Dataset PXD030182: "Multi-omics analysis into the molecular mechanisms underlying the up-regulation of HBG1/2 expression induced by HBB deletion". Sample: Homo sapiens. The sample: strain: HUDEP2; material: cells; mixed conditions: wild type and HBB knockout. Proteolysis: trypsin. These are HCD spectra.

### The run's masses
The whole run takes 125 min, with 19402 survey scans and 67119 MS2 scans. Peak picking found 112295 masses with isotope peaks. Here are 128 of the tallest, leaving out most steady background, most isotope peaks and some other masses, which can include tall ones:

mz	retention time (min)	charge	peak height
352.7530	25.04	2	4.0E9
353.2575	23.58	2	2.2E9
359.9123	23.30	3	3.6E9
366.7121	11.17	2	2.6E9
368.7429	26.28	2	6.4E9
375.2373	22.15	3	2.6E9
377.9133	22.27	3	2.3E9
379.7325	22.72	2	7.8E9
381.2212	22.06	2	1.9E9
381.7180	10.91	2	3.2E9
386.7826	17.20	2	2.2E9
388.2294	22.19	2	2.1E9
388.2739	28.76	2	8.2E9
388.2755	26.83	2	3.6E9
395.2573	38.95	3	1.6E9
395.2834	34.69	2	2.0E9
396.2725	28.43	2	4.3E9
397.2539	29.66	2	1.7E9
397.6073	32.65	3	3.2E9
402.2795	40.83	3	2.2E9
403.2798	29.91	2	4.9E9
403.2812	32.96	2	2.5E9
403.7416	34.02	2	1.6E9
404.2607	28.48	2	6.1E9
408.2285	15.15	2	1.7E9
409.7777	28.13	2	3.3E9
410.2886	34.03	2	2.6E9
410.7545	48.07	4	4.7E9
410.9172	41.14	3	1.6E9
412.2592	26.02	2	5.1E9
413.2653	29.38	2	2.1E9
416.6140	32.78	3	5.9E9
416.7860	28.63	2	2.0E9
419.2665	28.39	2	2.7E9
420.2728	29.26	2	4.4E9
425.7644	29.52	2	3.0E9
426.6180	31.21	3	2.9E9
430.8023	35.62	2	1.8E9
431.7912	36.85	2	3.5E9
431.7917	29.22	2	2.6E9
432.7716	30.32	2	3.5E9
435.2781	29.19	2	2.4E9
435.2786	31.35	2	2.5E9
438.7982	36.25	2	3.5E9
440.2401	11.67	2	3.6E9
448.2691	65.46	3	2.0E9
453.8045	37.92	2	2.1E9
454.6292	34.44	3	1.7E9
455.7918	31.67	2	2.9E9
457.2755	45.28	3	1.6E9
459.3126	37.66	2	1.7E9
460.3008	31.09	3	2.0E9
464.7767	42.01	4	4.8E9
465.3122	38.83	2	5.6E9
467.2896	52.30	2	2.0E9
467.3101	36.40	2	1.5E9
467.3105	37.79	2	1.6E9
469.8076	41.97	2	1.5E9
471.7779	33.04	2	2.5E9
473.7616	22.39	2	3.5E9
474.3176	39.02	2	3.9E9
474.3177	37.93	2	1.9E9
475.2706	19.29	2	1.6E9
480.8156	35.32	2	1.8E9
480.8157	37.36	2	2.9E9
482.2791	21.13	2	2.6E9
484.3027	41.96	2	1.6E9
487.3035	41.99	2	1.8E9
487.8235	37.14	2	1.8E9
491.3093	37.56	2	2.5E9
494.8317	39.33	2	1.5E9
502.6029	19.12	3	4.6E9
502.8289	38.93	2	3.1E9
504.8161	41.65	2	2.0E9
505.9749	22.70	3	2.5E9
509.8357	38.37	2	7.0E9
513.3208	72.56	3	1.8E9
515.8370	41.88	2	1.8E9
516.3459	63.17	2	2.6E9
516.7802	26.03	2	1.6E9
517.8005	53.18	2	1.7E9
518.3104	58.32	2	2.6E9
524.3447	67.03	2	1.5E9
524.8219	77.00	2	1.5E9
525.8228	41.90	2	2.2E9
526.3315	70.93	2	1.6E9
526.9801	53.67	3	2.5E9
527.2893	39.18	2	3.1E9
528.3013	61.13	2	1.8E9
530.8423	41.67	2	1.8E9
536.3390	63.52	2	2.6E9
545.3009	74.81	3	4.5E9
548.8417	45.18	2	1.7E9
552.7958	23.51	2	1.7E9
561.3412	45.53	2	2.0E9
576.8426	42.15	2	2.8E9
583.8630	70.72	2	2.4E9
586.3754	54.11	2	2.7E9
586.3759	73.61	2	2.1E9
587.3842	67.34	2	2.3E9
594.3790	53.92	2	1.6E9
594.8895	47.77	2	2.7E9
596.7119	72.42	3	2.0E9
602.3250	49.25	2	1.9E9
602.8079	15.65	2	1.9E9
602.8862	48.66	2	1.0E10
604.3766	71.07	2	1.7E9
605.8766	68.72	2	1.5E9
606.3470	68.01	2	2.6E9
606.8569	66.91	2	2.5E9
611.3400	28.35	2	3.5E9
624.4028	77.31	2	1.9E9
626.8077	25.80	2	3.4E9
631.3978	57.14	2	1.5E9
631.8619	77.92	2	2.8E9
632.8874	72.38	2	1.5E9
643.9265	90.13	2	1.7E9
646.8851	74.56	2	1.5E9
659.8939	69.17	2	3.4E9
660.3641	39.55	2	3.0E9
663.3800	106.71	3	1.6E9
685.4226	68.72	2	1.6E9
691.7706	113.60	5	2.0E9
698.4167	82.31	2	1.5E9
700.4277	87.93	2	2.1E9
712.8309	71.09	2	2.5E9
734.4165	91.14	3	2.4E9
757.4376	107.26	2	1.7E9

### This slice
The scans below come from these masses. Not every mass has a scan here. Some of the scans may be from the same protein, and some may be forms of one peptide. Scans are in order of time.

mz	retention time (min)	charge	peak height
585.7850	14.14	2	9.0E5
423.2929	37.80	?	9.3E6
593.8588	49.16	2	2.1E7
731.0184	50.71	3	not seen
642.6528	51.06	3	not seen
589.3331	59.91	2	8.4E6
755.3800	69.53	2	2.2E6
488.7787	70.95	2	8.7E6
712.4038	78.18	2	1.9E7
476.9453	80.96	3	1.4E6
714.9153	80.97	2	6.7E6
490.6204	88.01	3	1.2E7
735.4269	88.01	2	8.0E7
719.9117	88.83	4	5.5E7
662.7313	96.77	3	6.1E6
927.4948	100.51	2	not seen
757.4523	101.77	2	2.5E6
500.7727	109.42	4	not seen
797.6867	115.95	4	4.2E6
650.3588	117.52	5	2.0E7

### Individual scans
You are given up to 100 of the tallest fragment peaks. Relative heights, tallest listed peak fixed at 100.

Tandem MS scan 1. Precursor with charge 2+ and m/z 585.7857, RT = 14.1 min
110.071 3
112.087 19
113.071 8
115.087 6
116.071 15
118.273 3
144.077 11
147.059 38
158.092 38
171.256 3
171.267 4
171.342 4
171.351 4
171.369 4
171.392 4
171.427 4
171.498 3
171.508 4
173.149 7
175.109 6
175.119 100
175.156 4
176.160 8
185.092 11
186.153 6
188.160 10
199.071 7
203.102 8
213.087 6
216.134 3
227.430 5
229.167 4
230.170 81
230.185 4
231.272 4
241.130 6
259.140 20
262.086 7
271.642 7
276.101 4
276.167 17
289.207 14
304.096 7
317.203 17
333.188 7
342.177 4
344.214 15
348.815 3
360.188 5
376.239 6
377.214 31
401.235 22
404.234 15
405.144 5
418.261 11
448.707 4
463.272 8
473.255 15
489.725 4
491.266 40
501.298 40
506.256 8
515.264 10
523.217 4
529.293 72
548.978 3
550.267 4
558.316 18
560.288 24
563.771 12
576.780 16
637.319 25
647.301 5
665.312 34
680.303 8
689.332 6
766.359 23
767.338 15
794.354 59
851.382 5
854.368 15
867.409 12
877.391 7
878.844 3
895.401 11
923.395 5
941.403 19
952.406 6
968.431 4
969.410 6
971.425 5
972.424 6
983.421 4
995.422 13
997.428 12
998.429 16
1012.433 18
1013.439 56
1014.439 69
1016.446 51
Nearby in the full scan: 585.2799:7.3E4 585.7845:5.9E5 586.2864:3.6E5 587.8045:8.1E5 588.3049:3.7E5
Candidates, best first:
- [+229.1629]-SSSC[+71.0371]ETTR: high, 90%
Explained peaks:
y1: 175.119
y2: 276.167
y3: 377.214
y4: 506.256
y5: 680.303
y6: 767.338
y7: 854.368
b1: 317.203
b2: 404.234
b3: 491.266
b4: 665.312
b5: 794.354
b6: 895.401
y1-17: 158.092
y2-17: 259.140
y3-17: 360.188
b3-18: 473.255
b4-18: 647.301
b6-18: 877.391
a1: 289.207
a2: 376.239
a3: 463.272
a4: 637.319
a5: 766.359
a6: 867.409
parent-18^2+: 576.780
internal C[+71.0371]ET: 405.144
imm R-17: 112.087
cleaved tag: 230.170

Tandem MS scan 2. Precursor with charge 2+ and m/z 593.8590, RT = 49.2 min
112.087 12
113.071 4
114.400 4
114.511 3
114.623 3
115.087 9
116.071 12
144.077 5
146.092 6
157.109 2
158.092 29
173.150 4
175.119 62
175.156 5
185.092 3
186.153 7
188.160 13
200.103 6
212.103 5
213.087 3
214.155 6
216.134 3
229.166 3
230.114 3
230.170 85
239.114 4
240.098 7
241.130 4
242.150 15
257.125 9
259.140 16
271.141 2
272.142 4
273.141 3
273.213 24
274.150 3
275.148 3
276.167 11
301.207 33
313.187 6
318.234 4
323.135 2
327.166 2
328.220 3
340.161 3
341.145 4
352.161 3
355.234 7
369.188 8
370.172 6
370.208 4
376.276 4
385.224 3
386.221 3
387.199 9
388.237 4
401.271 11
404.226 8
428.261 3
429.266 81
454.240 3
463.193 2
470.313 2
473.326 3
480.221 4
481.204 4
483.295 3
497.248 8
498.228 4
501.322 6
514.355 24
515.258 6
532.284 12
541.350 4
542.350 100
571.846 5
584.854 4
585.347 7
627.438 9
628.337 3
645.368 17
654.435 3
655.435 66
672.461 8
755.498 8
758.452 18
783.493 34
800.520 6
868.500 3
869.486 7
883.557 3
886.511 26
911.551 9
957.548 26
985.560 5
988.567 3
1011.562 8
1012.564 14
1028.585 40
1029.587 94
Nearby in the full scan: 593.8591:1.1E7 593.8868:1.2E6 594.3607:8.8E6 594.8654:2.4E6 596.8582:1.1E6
Candidates, best first:
- [+229.1629]-AQLLQQTR: very high, 99%
Explained peaks:
y1: 175.119
y2: 276.167
y3: 404.226
y4: 532.284
y5: 645.368
y6: 758.452
y7: 886.511
b1: 301.207
b2: 429.266
b3: 542.350
b4: 655.435
b5: 783.493
b6: 911.551
y1-18: 157.109
y1-17: 158.092
y2-17: 259.140
y3-17: 387.199
y4-17: 515.258
y5-17: 628.337
y7-18: 868.500
y7-17: 869.486
a1: 273.213
a2: 401.271
a3: 514.355
a4: 627.438
a5: 755.498
a6: 883.557
parent-18^2+: 584.854
parent-17^2+: 585.347
internal QT-18: 212.103
internal QL-28: 214.155
internal QT: 230.114
internal QL: 242.150
internal QQ: 257.125
internal QLL: 355.234
internal LQQ: 370.208
internal QLLQ: 483.295
imm R-17: 112.087
cleaved tag: 230.170

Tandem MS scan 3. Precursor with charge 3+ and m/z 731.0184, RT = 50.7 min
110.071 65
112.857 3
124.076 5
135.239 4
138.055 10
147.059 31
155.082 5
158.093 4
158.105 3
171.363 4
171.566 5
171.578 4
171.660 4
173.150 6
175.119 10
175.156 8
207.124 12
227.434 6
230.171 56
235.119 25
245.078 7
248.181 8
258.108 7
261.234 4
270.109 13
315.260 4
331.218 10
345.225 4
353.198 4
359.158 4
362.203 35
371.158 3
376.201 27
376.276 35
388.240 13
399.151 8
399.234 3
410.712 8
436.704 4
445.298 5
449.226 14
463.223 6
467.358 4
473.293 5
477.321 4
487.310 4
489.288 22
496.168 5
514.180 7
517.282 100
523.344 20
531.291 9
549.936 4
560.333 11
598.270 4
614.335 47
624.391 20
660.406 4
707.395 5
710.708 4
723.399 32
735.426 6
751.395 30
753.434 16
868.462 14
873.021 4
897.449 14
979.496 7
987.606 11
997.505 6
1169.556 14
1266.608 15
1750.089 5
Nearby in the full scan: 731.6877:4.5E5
Candidates, best first:
- [+229.1629]-TGEPHC[+71.0371]PGDEDETFK[+229.1629]: high, 90%
Explained peaks:
y1: 376.276
y2: 523.344
y3: 624.391
y4: 753.434
y5: 868.462
y6: 997.505
y8: 1169.556
y9: 1266.608
b1: 331.218
b2: 388.240
b3: 517.282
b4: 614.335
b5: 751.395
b5^2+: 376.201
b6^2+: 463.223
y4-18: 735.426
y6-18: 979.496
a3: 489.288
a5: 723.399
internal PG: 155.082
internal PH-28: 207.124
internal PH: 235.119
internal DE: 245.078
internal PGD: 270.109
internal PGDE: 399.151
internal PGDED: 514.180
imm H: 110.071
cleaved tag: 230.171

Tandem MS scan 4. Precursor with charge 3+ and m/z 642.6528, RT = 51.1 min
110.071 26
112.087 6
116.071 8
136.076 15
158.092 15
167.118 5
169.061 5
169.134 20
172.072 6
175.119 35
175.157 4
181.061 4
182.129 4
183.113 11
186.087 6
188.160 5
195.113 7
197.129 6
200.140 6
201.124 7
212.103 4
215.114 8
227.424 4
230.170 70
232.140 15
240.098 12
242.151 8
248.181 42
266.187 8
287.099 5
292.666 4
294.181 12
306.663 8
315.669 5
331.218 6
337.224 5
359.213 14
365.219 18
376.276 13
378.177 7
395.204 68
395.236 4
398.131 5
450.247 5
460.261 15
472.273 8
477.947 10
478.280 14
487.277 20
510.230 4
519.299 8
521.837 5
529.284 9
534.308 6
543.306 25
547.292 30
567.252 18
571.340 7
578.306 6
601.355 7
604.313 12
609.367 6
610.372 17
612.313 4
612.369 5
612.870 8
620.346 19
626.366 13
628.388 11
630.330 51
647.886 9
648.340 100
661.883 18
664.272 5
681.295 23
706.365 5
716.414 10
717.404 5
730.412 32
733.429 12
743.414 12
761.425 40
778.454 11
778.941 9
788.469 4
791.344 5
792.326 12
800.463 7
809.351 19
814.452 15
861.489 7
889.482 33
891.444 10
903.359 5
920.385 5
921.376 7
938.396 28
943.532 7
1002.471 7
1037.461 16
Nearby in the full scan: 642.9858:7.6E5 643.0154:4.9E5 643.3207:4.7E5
Candidates, best first:
- [+229.1629]-ETSTLQVEQNGDYGR: very high, 99%
Explained peaks:
y1: 175.119
y2: 232.140
y3: 395.204
y4: 510.230
y5: 567.252
y6: 681.295
y7: 809.351
y8: 938.396
y9: 1037.461
b1: 359.213
b2: 460.261
b3: 547.292
b4: 648.340
b5: 761.425
b6: 889.482
y1-17: 158.092
y2-17: 215.114
y3-17: 378.177
y6-17: 664.272
y7-18: 791.344
y7-17: 792.326
y8-18: 920.385
y8-17: 921.376
b3-18: 529.284
b4-18: 630.330
b5-18: 743.414
a1: 331.218
a3: 519.299
a4: 620.346
a5: 733.429
a6: 861.489
internal NG: 172.072
internal LQ: 242.151
internal NGD: 287.099
imm R-17: 112.087
imm Y: 136.076
cleaved tag: 230.170

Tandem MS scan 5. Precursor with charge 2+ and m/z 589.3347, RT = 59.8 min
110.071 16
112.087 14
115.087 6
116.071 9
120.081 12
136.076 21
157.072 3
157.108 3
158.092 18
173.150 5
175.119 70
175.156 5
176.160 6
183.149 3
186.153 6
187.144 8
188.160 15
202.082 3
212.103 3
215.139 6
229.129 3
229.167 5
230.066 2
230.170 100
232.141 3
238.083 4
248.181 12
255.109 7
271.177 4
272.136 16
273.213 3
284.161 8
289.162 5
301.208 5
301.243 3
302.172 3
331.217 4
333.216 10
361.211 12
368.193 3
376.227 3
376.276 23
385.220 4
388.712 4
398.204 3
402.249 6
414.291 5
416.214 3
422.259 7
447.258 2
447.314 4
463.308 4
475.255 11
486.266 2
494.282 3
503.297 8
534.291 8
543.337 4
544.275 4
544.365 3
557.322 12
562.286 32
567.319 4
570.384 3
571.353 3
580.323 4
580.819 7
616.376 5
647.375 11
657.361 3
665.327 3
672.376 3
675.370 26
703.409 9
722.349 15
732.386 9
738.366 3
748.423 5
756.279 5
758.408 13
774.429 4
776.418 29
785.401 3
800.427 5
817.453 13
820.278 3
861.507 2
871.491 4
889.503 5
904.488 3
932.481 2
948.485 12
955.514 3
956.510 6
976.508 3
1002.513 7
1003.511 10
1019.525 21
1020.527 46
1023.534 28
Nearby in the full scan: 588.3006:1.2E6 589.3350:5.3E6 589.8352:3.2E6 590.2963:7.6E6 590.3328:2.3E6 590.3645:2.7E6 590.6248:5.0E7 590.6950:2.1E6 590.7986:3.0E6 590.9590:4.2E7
Candidates, best first:
- [+229.1629]-MNSLTLNR: very high, 99%
Explained peaks:
y1: 175.119
y2: 289.162
y3: 402.249
y4: 503.297
y5: 616.376
y6: 703.409
y7: 817.453
b1: 361.211
b2: 475.255
b3: 562.286
b4: 675.370
b5: 776.418
b6: 889.503
y1-18: 157.108
y1-17: 158.092
y2-17: 272.136
y3-17: 385.220
y4-17: 486.266
y7-17: 800.427
b3-18: 544.275
b4-18: 657.361
b5-18: 758.408
b6-18: 871.491
a1: 333.216
a2: 447.258
a3: 534.291
a4: 647.375
a5: 748.423
a6: 861.507
parent-18^2+: 580.323
parent-17^2+: 580.819
internal SLT-18: 284.161
internal SLT: 302.172
internal NSLT: 416.214
imm R-17: 112.087
cleaved tag: 230.170

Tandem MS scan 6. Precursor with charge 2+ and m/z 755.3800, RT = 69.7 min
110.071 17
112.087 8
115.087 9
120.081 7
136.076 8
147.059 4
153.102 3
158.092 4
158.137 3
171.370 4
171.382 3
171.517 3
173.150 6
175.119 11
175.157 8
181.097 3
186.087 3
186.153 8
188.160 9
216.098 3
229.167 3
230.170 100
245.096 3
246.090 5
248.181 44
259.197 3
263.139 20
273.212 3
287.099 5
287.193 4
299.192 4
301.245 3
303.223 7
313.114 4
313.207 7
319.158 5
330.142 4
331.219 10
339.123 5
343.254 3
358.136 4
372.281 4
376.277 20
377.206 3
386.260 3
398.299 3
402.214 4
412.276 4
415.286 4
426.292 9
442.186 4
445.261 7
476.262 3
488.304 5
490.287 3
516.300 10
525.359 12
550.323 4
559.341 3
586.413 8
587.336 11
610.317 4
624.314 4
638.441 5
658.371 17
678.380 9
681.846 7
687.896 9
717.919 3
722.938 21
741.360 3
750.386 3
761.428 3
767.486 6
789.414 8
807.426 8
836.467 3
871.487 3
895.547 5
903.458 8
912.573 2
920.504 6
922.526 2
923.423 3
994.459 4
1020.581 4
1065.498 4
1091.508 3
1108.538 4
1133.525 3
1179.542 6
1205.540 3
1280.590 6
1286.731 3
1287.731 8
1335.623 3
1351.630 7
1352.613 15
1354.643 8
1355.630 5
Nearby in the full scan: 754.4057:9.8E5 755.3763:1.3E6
Candidates, best first:
- [+229.1629]-TNAAAMNMGRPF: very high, 99%
Explained peaks:
y2: 263.139
y4: 476.262
y8: 923.423
y9: 994.459
y10: 1065.498
y11: 1179.542
b1: 331.219
b2: 445.261
b3: 516.300
b4: 587.336
b5: 658.371
b6: 789.414
b7: 903.458
b10^2+: 624.314
y3-17: 402.214
a1: 303.223
a3: 488.304
a4: 559.341
imm R-17: 112.087
imm F: 120.081
cleaved tag: 230.170

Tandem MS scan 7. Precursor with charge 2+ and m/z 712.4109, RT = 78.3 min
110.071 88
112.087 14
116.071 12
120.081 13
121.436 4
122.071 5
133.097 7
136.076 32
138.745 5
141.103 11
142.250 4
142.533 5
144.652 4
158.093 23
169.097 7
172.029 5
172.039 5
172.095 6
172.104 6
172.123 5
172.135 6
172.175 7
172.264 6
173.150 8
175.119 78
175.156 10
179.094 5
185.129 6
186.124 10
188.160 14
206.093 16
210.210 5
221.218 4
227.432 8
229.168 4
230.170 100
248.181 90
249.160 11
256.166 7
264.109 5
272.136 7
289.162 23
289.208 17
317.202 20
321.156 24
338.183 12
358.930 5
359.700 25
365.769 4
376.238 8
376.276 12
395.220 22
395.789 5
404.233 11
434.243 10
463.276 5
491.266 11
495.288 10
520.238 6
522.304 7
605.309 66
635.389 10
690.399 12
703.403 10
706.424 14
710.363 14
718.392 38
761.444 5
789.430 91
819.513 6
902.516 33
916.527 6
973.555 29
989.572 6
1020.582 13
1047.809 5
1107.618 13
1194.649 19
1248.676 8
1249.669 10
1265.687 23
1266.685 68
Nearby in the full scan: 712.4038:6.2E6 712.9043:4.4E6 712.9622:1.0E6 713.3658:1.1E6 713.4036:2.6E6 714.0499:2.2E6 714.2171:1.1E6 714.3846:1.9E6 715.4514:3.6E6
Candidates, best first:
- [+229.1629]-SSSNLALALYR: very high, 99%
Explained peaks:
y1: 175.119
y2: 338.183
y4: 522.304
y5: 635.389
y6: 706.424
y7: 819.513
y9: 1020.582
y10: 1107.618
b1: 317.202
b2: 404.233
b3: 491.266
b4: 605.309
b5: 718.392
b6: 789.430
b7: 902.516
b8: 973.555
y1-17: 158.093
y2-17: 321.156
y3-17: 434.243
y8-17: 916.527
a1: 289.208
a2: 376.238
a3: 463.276
a5: 690.399
parent-18^2+: 703.403
internal LA: 185.129
internal ALA: 256.166
imm R-17: 112.087
imm Y: 136.076
cleaved tag: 230.170

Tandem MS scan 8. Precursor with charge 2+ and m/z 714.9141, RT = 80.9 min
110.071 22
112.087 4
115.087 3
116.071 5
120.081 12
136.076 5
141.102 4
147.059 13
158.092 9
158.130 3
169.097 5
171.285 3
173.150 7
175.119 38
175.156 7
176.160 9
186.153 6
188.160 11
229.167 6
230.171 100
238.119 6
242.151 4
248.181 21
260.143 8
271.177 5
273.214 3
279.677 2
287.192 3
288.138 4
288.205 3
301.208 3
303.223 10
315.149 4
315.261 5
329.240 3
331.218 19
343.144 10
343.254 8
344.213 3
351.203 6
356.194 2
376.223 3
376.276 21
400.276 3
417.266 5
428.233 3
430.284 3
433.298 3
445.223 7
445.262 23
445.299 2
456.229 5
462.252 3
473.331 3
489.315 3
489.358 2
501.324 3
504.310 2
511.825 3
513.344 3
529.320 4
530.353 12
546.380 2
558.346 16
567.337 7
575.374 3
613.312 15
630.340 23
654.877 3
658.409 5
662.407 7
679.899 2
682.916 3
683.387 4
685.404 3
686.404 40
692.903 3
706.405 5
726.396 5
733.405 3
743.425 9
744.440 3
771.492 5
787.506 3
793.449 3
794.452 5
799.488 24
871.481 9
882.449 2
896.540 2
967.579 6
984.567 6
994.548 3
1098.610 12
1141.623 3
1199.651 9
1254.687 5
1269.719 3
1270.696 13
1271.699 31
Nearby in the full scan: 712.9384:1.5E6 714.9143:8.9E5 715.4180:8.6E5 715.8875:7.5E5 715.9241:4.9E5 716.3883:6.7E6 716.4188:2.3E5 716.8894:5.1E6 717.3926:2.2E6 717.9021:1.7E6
Candidates, best first:
- [+229.1629]-TNIQLPAC[+71.0371]LR: high, 90%
Explained peaks:
y1: 175.119
y2: 288.205
y3: 462.252
y5: 630.340
y6: 743.425
y7: 871.481
y8: 984.567
y9: 1098.610
b1: 331.218
b2: 445.262
b3: 558.346
b4: 686.404
b5: 799.488
b6: 896.540
b7: 967.579
b8: 1141.623
y1-17: 158.092
y2-17: 271.177
y3-17: 445.223
y5-17: 613.312
y6-17: 726.396
b2-17: 428.233
a1: 303.223
a2: 417.266
a3: 530.353
a4: 658.409
a5: 771.492
parent-17^2+: 706.405
internal PAC[+71.0371]: 343.144
internal NIQ: 356.194
internal LPAC[+71.0371]: 456.229
imm R-17: 112.087
cleaved tag: 230.171

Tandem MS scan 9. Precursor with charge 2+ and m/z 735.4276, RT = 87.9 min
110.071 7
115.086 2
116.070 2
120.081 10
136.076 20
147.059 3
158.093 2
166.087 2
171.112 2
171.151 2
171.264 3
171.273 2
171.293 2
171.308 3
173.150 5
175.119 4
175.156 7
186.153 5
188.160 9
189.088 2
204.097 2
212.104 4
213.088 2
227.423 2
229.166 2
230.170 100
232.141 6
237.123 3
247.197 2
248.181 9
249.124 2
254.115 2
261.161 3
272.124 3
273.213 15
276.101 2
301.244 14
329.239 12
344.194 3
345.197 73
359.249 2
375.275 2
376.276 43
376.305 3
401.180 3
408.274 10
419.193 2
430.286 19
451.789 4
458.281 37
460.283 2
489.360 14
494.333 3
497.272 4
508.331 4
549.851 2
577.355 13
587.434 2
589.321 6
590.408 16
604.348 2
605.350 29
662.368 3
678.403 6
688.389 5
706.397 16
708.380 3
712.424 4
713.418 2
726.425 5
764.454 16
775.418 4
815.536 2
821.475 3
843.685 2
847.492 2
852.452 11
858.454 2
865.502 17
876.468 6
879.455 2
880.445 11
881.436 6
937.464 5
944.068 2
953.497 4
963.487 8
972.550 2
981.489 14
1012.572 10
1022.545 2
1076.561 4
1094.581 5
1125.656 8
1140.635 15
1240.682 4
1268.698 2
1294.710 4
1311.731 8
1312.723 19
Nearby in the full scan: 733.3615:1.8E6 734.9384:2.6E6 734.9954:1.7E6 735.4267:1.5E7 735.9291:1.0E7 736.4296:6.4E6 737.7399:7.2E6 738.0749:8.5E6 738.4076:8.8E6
Candidates, best first:
- [+229.1629]-DLFTC[+71.0371]TIK[+229.1629]: high, 90%
Explained peaks:
y1: 376.276
y2: 489.360
y3: 590.408
y4: 764.454
y5: 865.502
y6: 1012.572
y7: 1125.656
b1: 345.197
b2: 458.281
b3: 605.350
b4: 706.397
b5: 880.445
b6: 981.489
b7: 1094.581
y1-17: 359.249
y5-18: 847.492
b4-18: 688.389
b6-18: 963.487
b7-18: 1076.561
a2: 430.286
a3: 577.355
a4: 678.403
a5: 852.452
a6: 953.497
parent-18^2+: 726.425
internal FT: 249.124
internal LF: 261.161
internal TC[+71.0371]: 276.101
imm F: 120.081
cleaved tag: 230.170

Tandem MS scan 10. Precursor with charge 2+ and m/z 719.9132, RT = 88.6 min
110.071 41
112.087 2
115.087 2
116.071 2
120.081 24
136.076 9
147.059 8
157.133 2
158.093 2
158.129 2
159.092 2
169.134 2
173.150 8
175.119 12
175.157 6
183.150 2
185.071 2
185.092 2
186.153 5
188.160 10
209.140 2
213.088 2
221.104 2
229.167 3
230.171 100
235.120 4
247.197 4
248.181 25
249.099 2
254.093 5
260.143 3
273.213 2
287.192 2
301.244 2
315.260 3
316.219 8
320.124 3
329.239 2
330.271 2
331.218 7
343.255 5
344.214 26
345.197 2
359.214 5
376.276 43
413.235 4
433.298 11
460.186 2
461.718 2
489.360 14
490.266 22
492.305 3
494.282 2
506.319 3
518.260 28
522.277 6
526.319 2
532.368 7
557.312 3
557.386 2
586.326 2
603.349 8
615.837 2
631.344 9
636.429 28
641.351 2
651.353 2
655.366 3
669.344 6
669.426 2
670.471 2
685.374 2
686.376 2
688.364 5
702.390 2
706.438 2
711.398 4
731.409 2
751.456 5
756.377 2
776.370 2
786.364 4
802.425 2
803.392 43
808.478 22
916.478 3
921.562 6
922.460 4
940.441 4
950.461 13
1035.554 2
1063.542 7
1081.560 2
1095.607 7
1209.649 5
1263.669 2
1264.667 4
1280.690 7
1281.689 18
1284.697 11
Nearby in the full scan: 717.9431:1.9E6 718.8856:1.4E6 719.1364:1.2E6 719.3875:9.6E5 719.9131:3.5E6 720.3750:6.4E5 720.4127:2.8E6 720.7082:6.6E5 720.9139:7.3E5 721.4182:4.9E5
Candidates, best first:
- [+229.1629]-NC[+71.0371]IGDFLK[+229.1629]: high, 90%
Explained peaks:
y1: 376.276
y2: 489.360
y3: 636.429
y4: 751.456
y5: 808.478
y6: 921.562
y7: 1095.607
b1: 344.214
b2: 518.260
b3: 631.344
b4: 688.364
b5: 803.392
b6: 950.461
b7: 1063.542
b5-17: 786.364
a1: 316.219
a2: 490.266
a3: 603.349
a7: 1035.554
parent-17^2+: 711.398
internal GDF: 320.124
internal C[+71.0371]IGD: 460.186
imm F: 120.081
cleaved tag: 230.171

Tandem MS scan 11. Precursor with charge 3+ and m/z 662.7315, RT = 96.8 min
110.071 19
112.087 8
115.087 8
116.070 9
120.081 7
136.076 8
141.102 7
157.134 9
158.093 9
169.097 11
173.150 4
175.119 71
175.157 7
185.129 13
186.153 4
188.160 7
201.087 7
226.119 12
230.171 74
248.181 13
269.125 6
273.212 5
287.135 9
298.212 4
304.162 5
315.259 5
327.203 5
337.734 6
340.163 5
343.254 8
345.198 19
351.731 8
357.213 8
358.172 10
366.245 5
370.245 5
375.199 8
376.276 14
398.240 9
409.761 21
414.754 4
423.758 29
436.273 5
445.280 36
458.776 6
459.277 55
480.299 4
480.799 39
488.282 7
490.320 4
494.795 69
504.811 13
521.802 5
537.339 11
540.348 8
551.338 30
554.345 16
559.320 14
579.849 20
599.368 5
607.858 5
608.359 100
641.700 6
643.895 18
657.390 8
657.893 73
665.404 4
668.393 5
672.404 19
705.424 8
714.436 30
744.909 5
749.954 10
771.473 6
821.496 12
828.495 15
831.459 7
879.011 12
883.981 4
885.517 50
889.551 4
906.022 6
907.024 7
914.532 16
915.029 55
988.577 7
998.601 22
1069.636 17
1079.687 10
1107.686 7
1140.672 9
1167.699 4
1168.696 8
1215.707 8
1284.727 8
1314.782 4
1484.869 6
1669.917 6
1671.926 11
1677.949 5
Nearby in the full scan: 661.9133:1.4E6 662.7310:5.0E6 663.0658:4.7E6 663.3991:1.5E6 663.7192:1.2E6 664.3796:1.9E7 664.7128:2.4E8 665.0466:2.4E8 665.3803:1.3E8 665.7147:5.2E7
Candidates, best first:
- [+229.1629]-DK[+229.1629]GSAALGGVLALAER: very high, 99%
Explained peaks:
y1: 175.119
y2: 304.162
y3: 375.199
y4: 488.282
y5: 559.320
y6: 672.404
y7: 771.473
y8: 828.495
y8^2+: 414.754
y9: 885.517
y10: 998.601
y11: 1069.636
y12: 1140.672
y14: 1284.727
y15^2+: 821.496
b1: 345.198
b2^2+: 351.731
b4^2+: 423.758
b5^2+: 459.277
b6: 988.577
b6^2+: 494.795
b7^2+: 551.338
b8^2+: 579.849
b9: 1215.707
b9^2+: 608.359
b10: 1314.782
b10^2+: 657.893
b11^2+: 714.436
b12^2+: 749.954
y1-17: 158.093
y2-17: 287.135
y3-17: 358.172
b11-18^2+: 705.424
internal AL-28: 157.134
internal AL: 185.129
internal AE: 201.087
internal LAL: 298.212
internal LGGV: 327.203
imm R-17: 112.087
cleaved tag: 230.171

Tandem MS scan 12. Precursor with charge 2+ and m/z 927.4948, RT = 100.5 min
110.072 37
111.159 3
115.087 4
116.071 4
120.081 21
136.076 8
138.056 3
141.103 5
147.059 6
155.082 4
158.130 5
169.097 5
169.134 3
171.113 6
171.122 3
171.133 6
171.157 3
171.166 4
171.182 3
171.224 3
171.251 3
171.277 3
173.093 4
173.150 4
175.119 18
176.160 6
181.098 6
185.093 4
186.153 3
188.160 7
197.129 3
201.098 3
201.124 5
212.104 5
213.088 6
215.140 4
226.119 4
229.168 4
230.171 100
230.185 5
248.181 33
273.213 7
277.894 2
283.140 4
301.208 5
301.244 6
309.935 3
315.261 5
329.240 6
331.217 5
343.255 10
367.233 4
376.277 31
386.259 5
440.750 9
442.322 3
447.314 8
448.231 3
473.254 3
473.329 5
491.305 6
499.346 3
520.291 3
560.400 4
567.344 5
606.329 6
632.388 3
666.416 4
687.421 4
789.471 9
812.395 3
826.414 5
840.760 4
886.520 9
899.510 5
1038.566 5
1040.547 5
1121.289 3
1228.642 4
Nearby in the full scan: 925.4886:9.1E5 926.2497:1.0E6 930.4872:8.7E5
Candidates, best first: unknown

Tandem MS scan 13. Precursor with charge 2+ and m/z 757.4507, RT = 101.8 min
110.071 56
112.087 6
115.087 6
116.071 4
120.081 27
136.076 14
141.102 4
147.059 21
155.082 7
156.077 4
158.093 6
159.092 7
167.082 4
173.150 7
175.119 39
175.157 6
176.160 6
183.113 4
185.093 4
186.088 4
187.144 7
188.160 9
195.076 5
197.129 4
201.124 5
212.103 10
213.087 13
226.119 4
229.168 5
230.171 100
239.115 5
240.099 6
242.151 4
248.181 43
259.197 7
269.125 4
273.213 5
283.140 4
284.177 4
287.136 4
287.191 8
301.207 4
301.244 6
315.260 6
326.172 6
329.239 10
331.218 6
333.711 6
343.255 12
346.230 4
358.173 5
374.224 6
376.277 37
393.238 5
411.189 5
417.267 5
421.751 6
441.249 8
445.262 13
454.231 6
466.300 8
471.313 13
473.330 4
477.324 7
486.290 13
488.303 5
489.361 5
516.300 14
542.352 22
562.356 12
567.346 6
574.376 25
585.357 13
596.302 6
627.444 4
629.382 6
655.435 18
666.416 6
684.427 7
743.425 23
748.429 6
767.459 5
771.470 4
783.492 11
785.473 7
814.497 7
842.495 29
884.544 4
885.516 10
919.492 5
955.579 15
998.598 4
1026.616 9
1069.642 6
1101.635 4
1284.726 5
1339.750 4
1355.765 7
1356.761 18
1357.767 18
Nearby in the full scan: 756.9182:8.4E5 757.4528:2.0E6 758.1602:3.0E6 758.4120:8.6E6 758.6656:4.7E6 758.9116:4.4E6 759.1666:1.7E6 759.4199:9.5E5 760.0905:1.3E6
Relative to scan 11, this peptide measures about 472.29 Da lighter. Shared peaks include scan 11's y1, y7, y9, y10 and y11. Moved by the same mass: that scan's b6 to 516.300 (b4 here), b9 to 743.425 (b7 here), b10 to 842.495 (b8 here).
Candidates, best first:
- [+229.1629]-GSAALGGVLALAER: very high, 99%
Explained peaks:
y1: 175.119
y7: 771.470
y9: 885.516
y10: 998.598
y11: 1069.642
b1: 287.191
b2: 374.224
b3: 445.262
b4: 516.300
b5: 629.382
b7: 743.425
b8: 842.495
b9: 955.579
b10: 1026.616
y1-17: 158.093
y2-17: 287.136
y3-17: 358.173
a1: 259.197
a2: 346.230
a3: 417.267
a4: 488.303
a8: 814.497
internal ALG: 242.151
imm R-17: 112.087
cleaved tag: 230.171

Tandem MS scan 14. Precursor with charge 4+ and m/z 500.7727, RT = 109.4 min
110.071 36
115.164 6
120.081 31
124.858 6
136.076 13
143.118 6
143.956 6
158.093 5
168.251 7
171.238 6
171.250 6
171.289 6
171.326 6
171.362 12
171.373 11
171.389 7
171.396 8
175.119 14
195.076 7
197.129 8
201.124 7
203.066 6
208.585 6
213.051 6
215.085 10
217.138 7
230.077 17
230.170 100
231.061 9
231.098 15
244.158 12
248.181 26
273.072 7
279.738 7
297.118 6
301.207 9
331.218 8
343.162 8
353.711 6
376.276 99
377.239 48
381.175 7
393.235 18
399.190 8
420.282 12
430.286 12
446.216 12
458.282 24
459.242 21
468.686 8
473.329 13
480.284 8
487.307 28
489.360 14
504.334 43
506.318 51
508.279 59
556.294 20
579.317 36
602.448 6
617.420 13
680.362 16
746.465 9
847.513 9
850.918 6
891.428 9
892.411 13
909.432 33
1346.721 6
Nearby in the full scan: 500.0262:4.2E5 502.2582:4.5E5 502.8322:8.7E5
Candidates, best first:
- [+229.1629]-FMATNDLMTELQK[+229.1629]: very high, 99%
Explained peaks:
y1: 376.276
y2: 504.334
y3: 617.420
y4: 746.465
y5: 847.513
b1: 377.239
b2: 508.279
b3: 579.317
b4: 680.362
b6: 909.432
y2-17: 487.307
y2-17^2+: 244.158
b6-18: 891.428
b6-17: 892.411
a2: 480.284
internal ND: 230.077
internal TE: 231.098
internal NDL: 343.162
imm F: 120.081
cleaved tag: 230.170

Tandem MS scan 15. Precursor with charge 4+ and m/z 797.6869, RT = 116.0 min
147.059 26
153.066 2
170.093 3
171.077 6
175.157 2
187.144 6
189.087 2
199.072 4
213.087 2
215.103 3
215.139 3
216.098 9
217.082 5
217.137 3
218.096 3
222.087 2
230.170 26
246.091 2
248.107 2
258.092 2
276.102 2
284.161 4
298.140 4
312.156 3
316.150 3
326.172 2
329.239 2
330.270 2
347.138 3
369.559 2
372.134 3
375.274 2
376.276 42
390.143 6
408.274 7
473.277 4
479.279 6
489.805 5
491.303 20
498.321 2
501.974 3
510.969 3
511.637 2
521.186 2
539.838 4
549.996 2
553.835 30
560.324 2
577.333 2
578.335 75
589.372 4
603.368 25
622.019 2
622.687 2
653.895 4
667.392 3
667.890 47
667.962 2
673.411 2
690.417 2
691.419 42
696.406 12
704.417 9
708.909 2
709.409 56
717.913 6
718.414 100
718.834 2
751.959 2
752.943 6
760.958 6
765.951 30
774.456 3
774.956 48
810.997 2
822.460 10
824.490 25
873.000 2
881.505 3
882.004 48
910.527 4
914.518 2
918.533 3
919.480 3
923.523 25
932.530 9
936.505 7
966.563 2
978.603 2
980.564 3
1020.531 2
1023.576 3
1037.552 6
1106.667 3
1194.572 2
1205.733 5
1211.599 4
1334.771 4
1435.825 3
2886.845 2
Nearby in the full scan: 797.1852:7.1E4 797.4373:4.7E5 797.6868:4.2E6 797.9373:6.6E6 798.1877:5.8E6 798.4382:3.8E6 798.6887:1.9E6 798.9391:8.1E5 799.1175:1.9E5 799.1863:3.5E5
Candidates, best first:
- [+229.1629]-VK[+229.1629]EYQVETIVDTLC[+71.0371]TNMLSDK[+229.1629]: high, 90%
Explained peaks:
y1: 376.276
y2: 491.303
y3: 578.335
y4: 691.419
y5: 822.460
y6: 936.505
y7: 1037.552
y8: 1211.599
b1: 329.239
b3^2+: 408.274
b4: 978.603
b4^2+: 489.805
b5: 1106.667
b5^2+: 553.835
b6: 1205.733
b6^2+: 603.368
b7: 1334.771
b7^2+: 667.890
b8: 1435.825
b8^2+: 718.414
b9^2+: 774.956
b10^2+: 824.490
b11^2+: 882.004
b12^2+: 932.530
y3-18: 560.324
y4-18: 673.411
y6-17: 919.480
y7-17: 1020.531
y8-17: 1194.572
b8-18^2+: 709.409
b9-18^2+: 765.951
b11-18^2+: 873.000
b12-18^2+: 923.523
b13-17^2+: 980.564
internal TI-28: 187.144
internal DT-28: 189.087
internal DT-18: 199.072
internal VD: 215.103
internal TI: 215.139
internal TN: 216.098
internal DT: 217.082
internal NM-28: 218.096
internal NM: 246.091
internal C[+71.0371]T-28: 248.107
internal C[+71.0371]T-18: 258.092
internal C[+71.0371]T: 276.102
internal VDT-18: 298.140
internal VDT: 316.150
internal TNM: 347.138
internal C[+71.0371]TN-18: 372.134
internal C[+71.0371]TN: 390.143
internal C[+71.0371]TNM: 521.186
cleaved tag: 230.170

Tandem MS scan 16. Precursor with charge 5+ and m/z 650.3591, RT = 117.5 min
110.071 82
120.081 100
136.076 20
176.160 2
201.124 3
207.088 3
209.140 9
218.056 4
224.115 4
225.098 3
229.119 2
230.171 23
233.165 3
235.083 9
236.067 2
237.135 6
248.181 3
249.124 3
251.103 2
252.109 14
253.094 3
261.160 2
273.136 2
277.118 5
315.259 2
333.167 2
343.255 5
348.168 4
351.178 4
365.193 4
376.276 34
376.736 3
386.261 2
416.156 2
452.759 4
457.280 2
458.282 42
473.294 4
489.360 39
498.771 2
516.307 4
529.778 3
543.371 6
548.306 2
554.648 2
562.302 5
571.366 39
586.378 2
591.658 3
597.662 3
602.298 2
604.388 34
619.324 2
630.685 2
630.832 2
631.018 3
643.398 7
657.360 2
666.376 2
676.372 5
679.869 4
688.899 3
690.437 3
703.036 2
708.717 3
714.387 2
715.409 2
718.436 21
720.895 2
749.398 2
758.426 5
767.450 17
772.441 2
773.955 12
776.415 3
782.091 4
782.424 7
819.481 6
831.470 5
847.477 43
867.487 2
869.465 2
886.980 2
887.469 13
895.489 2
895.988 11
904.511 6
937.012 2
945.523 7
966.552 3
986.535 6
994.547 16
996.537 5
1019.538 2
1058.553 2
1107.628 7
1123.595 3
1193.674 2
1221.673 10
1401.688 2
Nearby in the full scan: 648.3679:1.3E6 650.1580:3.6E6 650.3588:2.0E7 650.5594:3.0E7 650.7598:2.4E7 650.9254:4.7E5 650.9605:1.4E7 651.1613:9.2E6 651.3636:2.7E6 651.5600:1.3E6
Candidates, best first:
- [+229.1629]-LDIFEFLNHVEDGLK[+229.1629]DHYDIK[+229.1629]: very high, 99%
Explained peaks:
y1: 376.276
y2: 489.360
y3: 604.388
y4: 767.450
y5: 904.511
y5^2+: 452.759
y6: 1019.538
y7^2+: 688.899
y9^2+: 773.955
y9^3+: 516.307
y10^2+: 831.470
y10^3+: 554.648
y11^2+: 895.988
y11^3+: 597.662
y12^2+: 945.523
y12^3+: 630.685
y13^3+: 676.372
y14^3+: 714.387
b1: 343.255
b2: 458.282
b3: 571.366
b4: 718.436
b5: 847.477
b6: 994.547
b7: 1107.628
b8: 1221.673
b9^2+: 679.869
b16^3+: 782.091
y3-18: 586.378
y11-18^2+: 886.980
y12-17^2+: 937.012
b10-17^2+: 720.895
a1: 315.259
a3: 543.371
a4: 690.437
a5: 819.481
a6: 966.552
a8: 1193.674
internal DI-28: 201.124
internal HV-28: 209.140
internal NH-28: 224.115
internal DH-28: 225.098
internal DI: 229.119
internal IF-28: 233.165
internal HV: 237.135
internal FE-28: 249.124
internal NH: 252.109
internal DH: 253.094
internal IF: 261.160
internal FE: 277.118
internal NHV: 351.178
internal LNH: 365.193
internal DHY: 416.156
internal K[+229.1629]D: 473.294
internal DGLK[+229.1629]: 643.398
imm H: 110.071
imm F: 120.081
imm Y: 136.076
cleaved tag: 230.171
y12^3+ iso1: 631.018
b16^3+ iso1: 782.424

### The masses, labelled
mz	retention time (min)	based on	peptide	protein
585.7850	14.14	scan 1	[+229.1629]-SSSC[+71.0371]ETTR	LARP4
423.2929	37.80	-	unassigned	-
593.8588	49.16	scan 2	[+229.1629]-AQLLQQTR	COG8
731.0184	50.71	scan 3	[+229.1629]-TGEPHC[+71.0371]PGDEDETFK[+229.1629]	CPD
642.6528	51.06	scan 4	[+229.1629]-ETSTLQVEQNGDYGR	LARP4
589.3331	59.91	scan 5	[+229.1629]-MNSLTLNR	COG8
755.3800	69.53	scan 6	[+229.1629]-TNAAAMNMGRPF	LARP4
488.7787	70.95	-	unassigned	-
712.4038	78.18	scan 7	[+229.1629]-SSSNLALALYR	CPD
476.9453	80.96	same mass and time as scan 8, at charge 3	[+229.1629]-TNIQLPAC[+71.0371]LR	COG8
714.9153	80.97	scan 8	[+229.1629]-TNIQLPAC[+71.0371]LR	COG8
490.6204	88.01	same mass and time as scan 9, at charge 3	[+229.1629]-DLFTC[+71.0371]TIK[+229.1629]	CAND1
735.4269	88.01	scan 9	[+229.1629]-DLFTC[+71.0371]TIK[+229.1629]	CAND1
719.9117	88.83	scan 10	[+229.1629]-NC[+71.0371]IGDFLK[+229.1629]	CAND1
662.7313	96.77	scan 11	[+229.1629]-DK[+229.1629]GSAALGGVLALAER	MZT2A
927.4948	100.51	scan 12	unassigned	-
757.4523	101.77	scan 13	[+229.1629]-GSAALGGVLALAER	MZT2A
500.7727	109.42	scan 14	[+229.1629]-FMATNDLMTELQK[+229.1629]	CAND1
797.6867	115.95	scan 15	[+229.1629]-VK[+229.1629]EYQVETIVDTLC[+71.0371]TNMLSDK[+229.1629]	CAND1
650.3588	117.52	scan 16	[+229.1629]-LDIFEFLNHVEDGLK[+229.1629]DHYDIK[+229.1629]	CAND1

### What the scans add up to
- Scans 1, 4 and 6: 3 peptides of La-related protein 4 (LARP4, Q71RC2). These scans cover residues 73-80, 359-370 and 429-443 of its 724 residues.
- Scans 2, 5 and 8: 3 peptides of Conserved oligomeric Golgi complex subunit 8 (COG8, Q96MW5). These scans cover residues 73-80, 141-148 and 218-227 of its 612 residues.
- Scans 3 and 7: 2 peptides of Carboxypeptidase D (CPD, O75976). These scans cover residues 304-318 and 922-932 of its 1380 residues.
- Scans 9, 10, 14, 15 and 16: 5 peptides of Cullin-associated NEDD8-dissociated protein 1 (CAND1, Q86VP6). These scans cover residues 24-36, 79-99, 567-574, 1006-1013 and 1100-1120 of its 1230 residues.
- Scans 11 and 13: 2 peptides of Mitotic-spindle organizing protein 2A (MZT2A, Q6P582). These scans cover residues 109-124 of its 158 residues.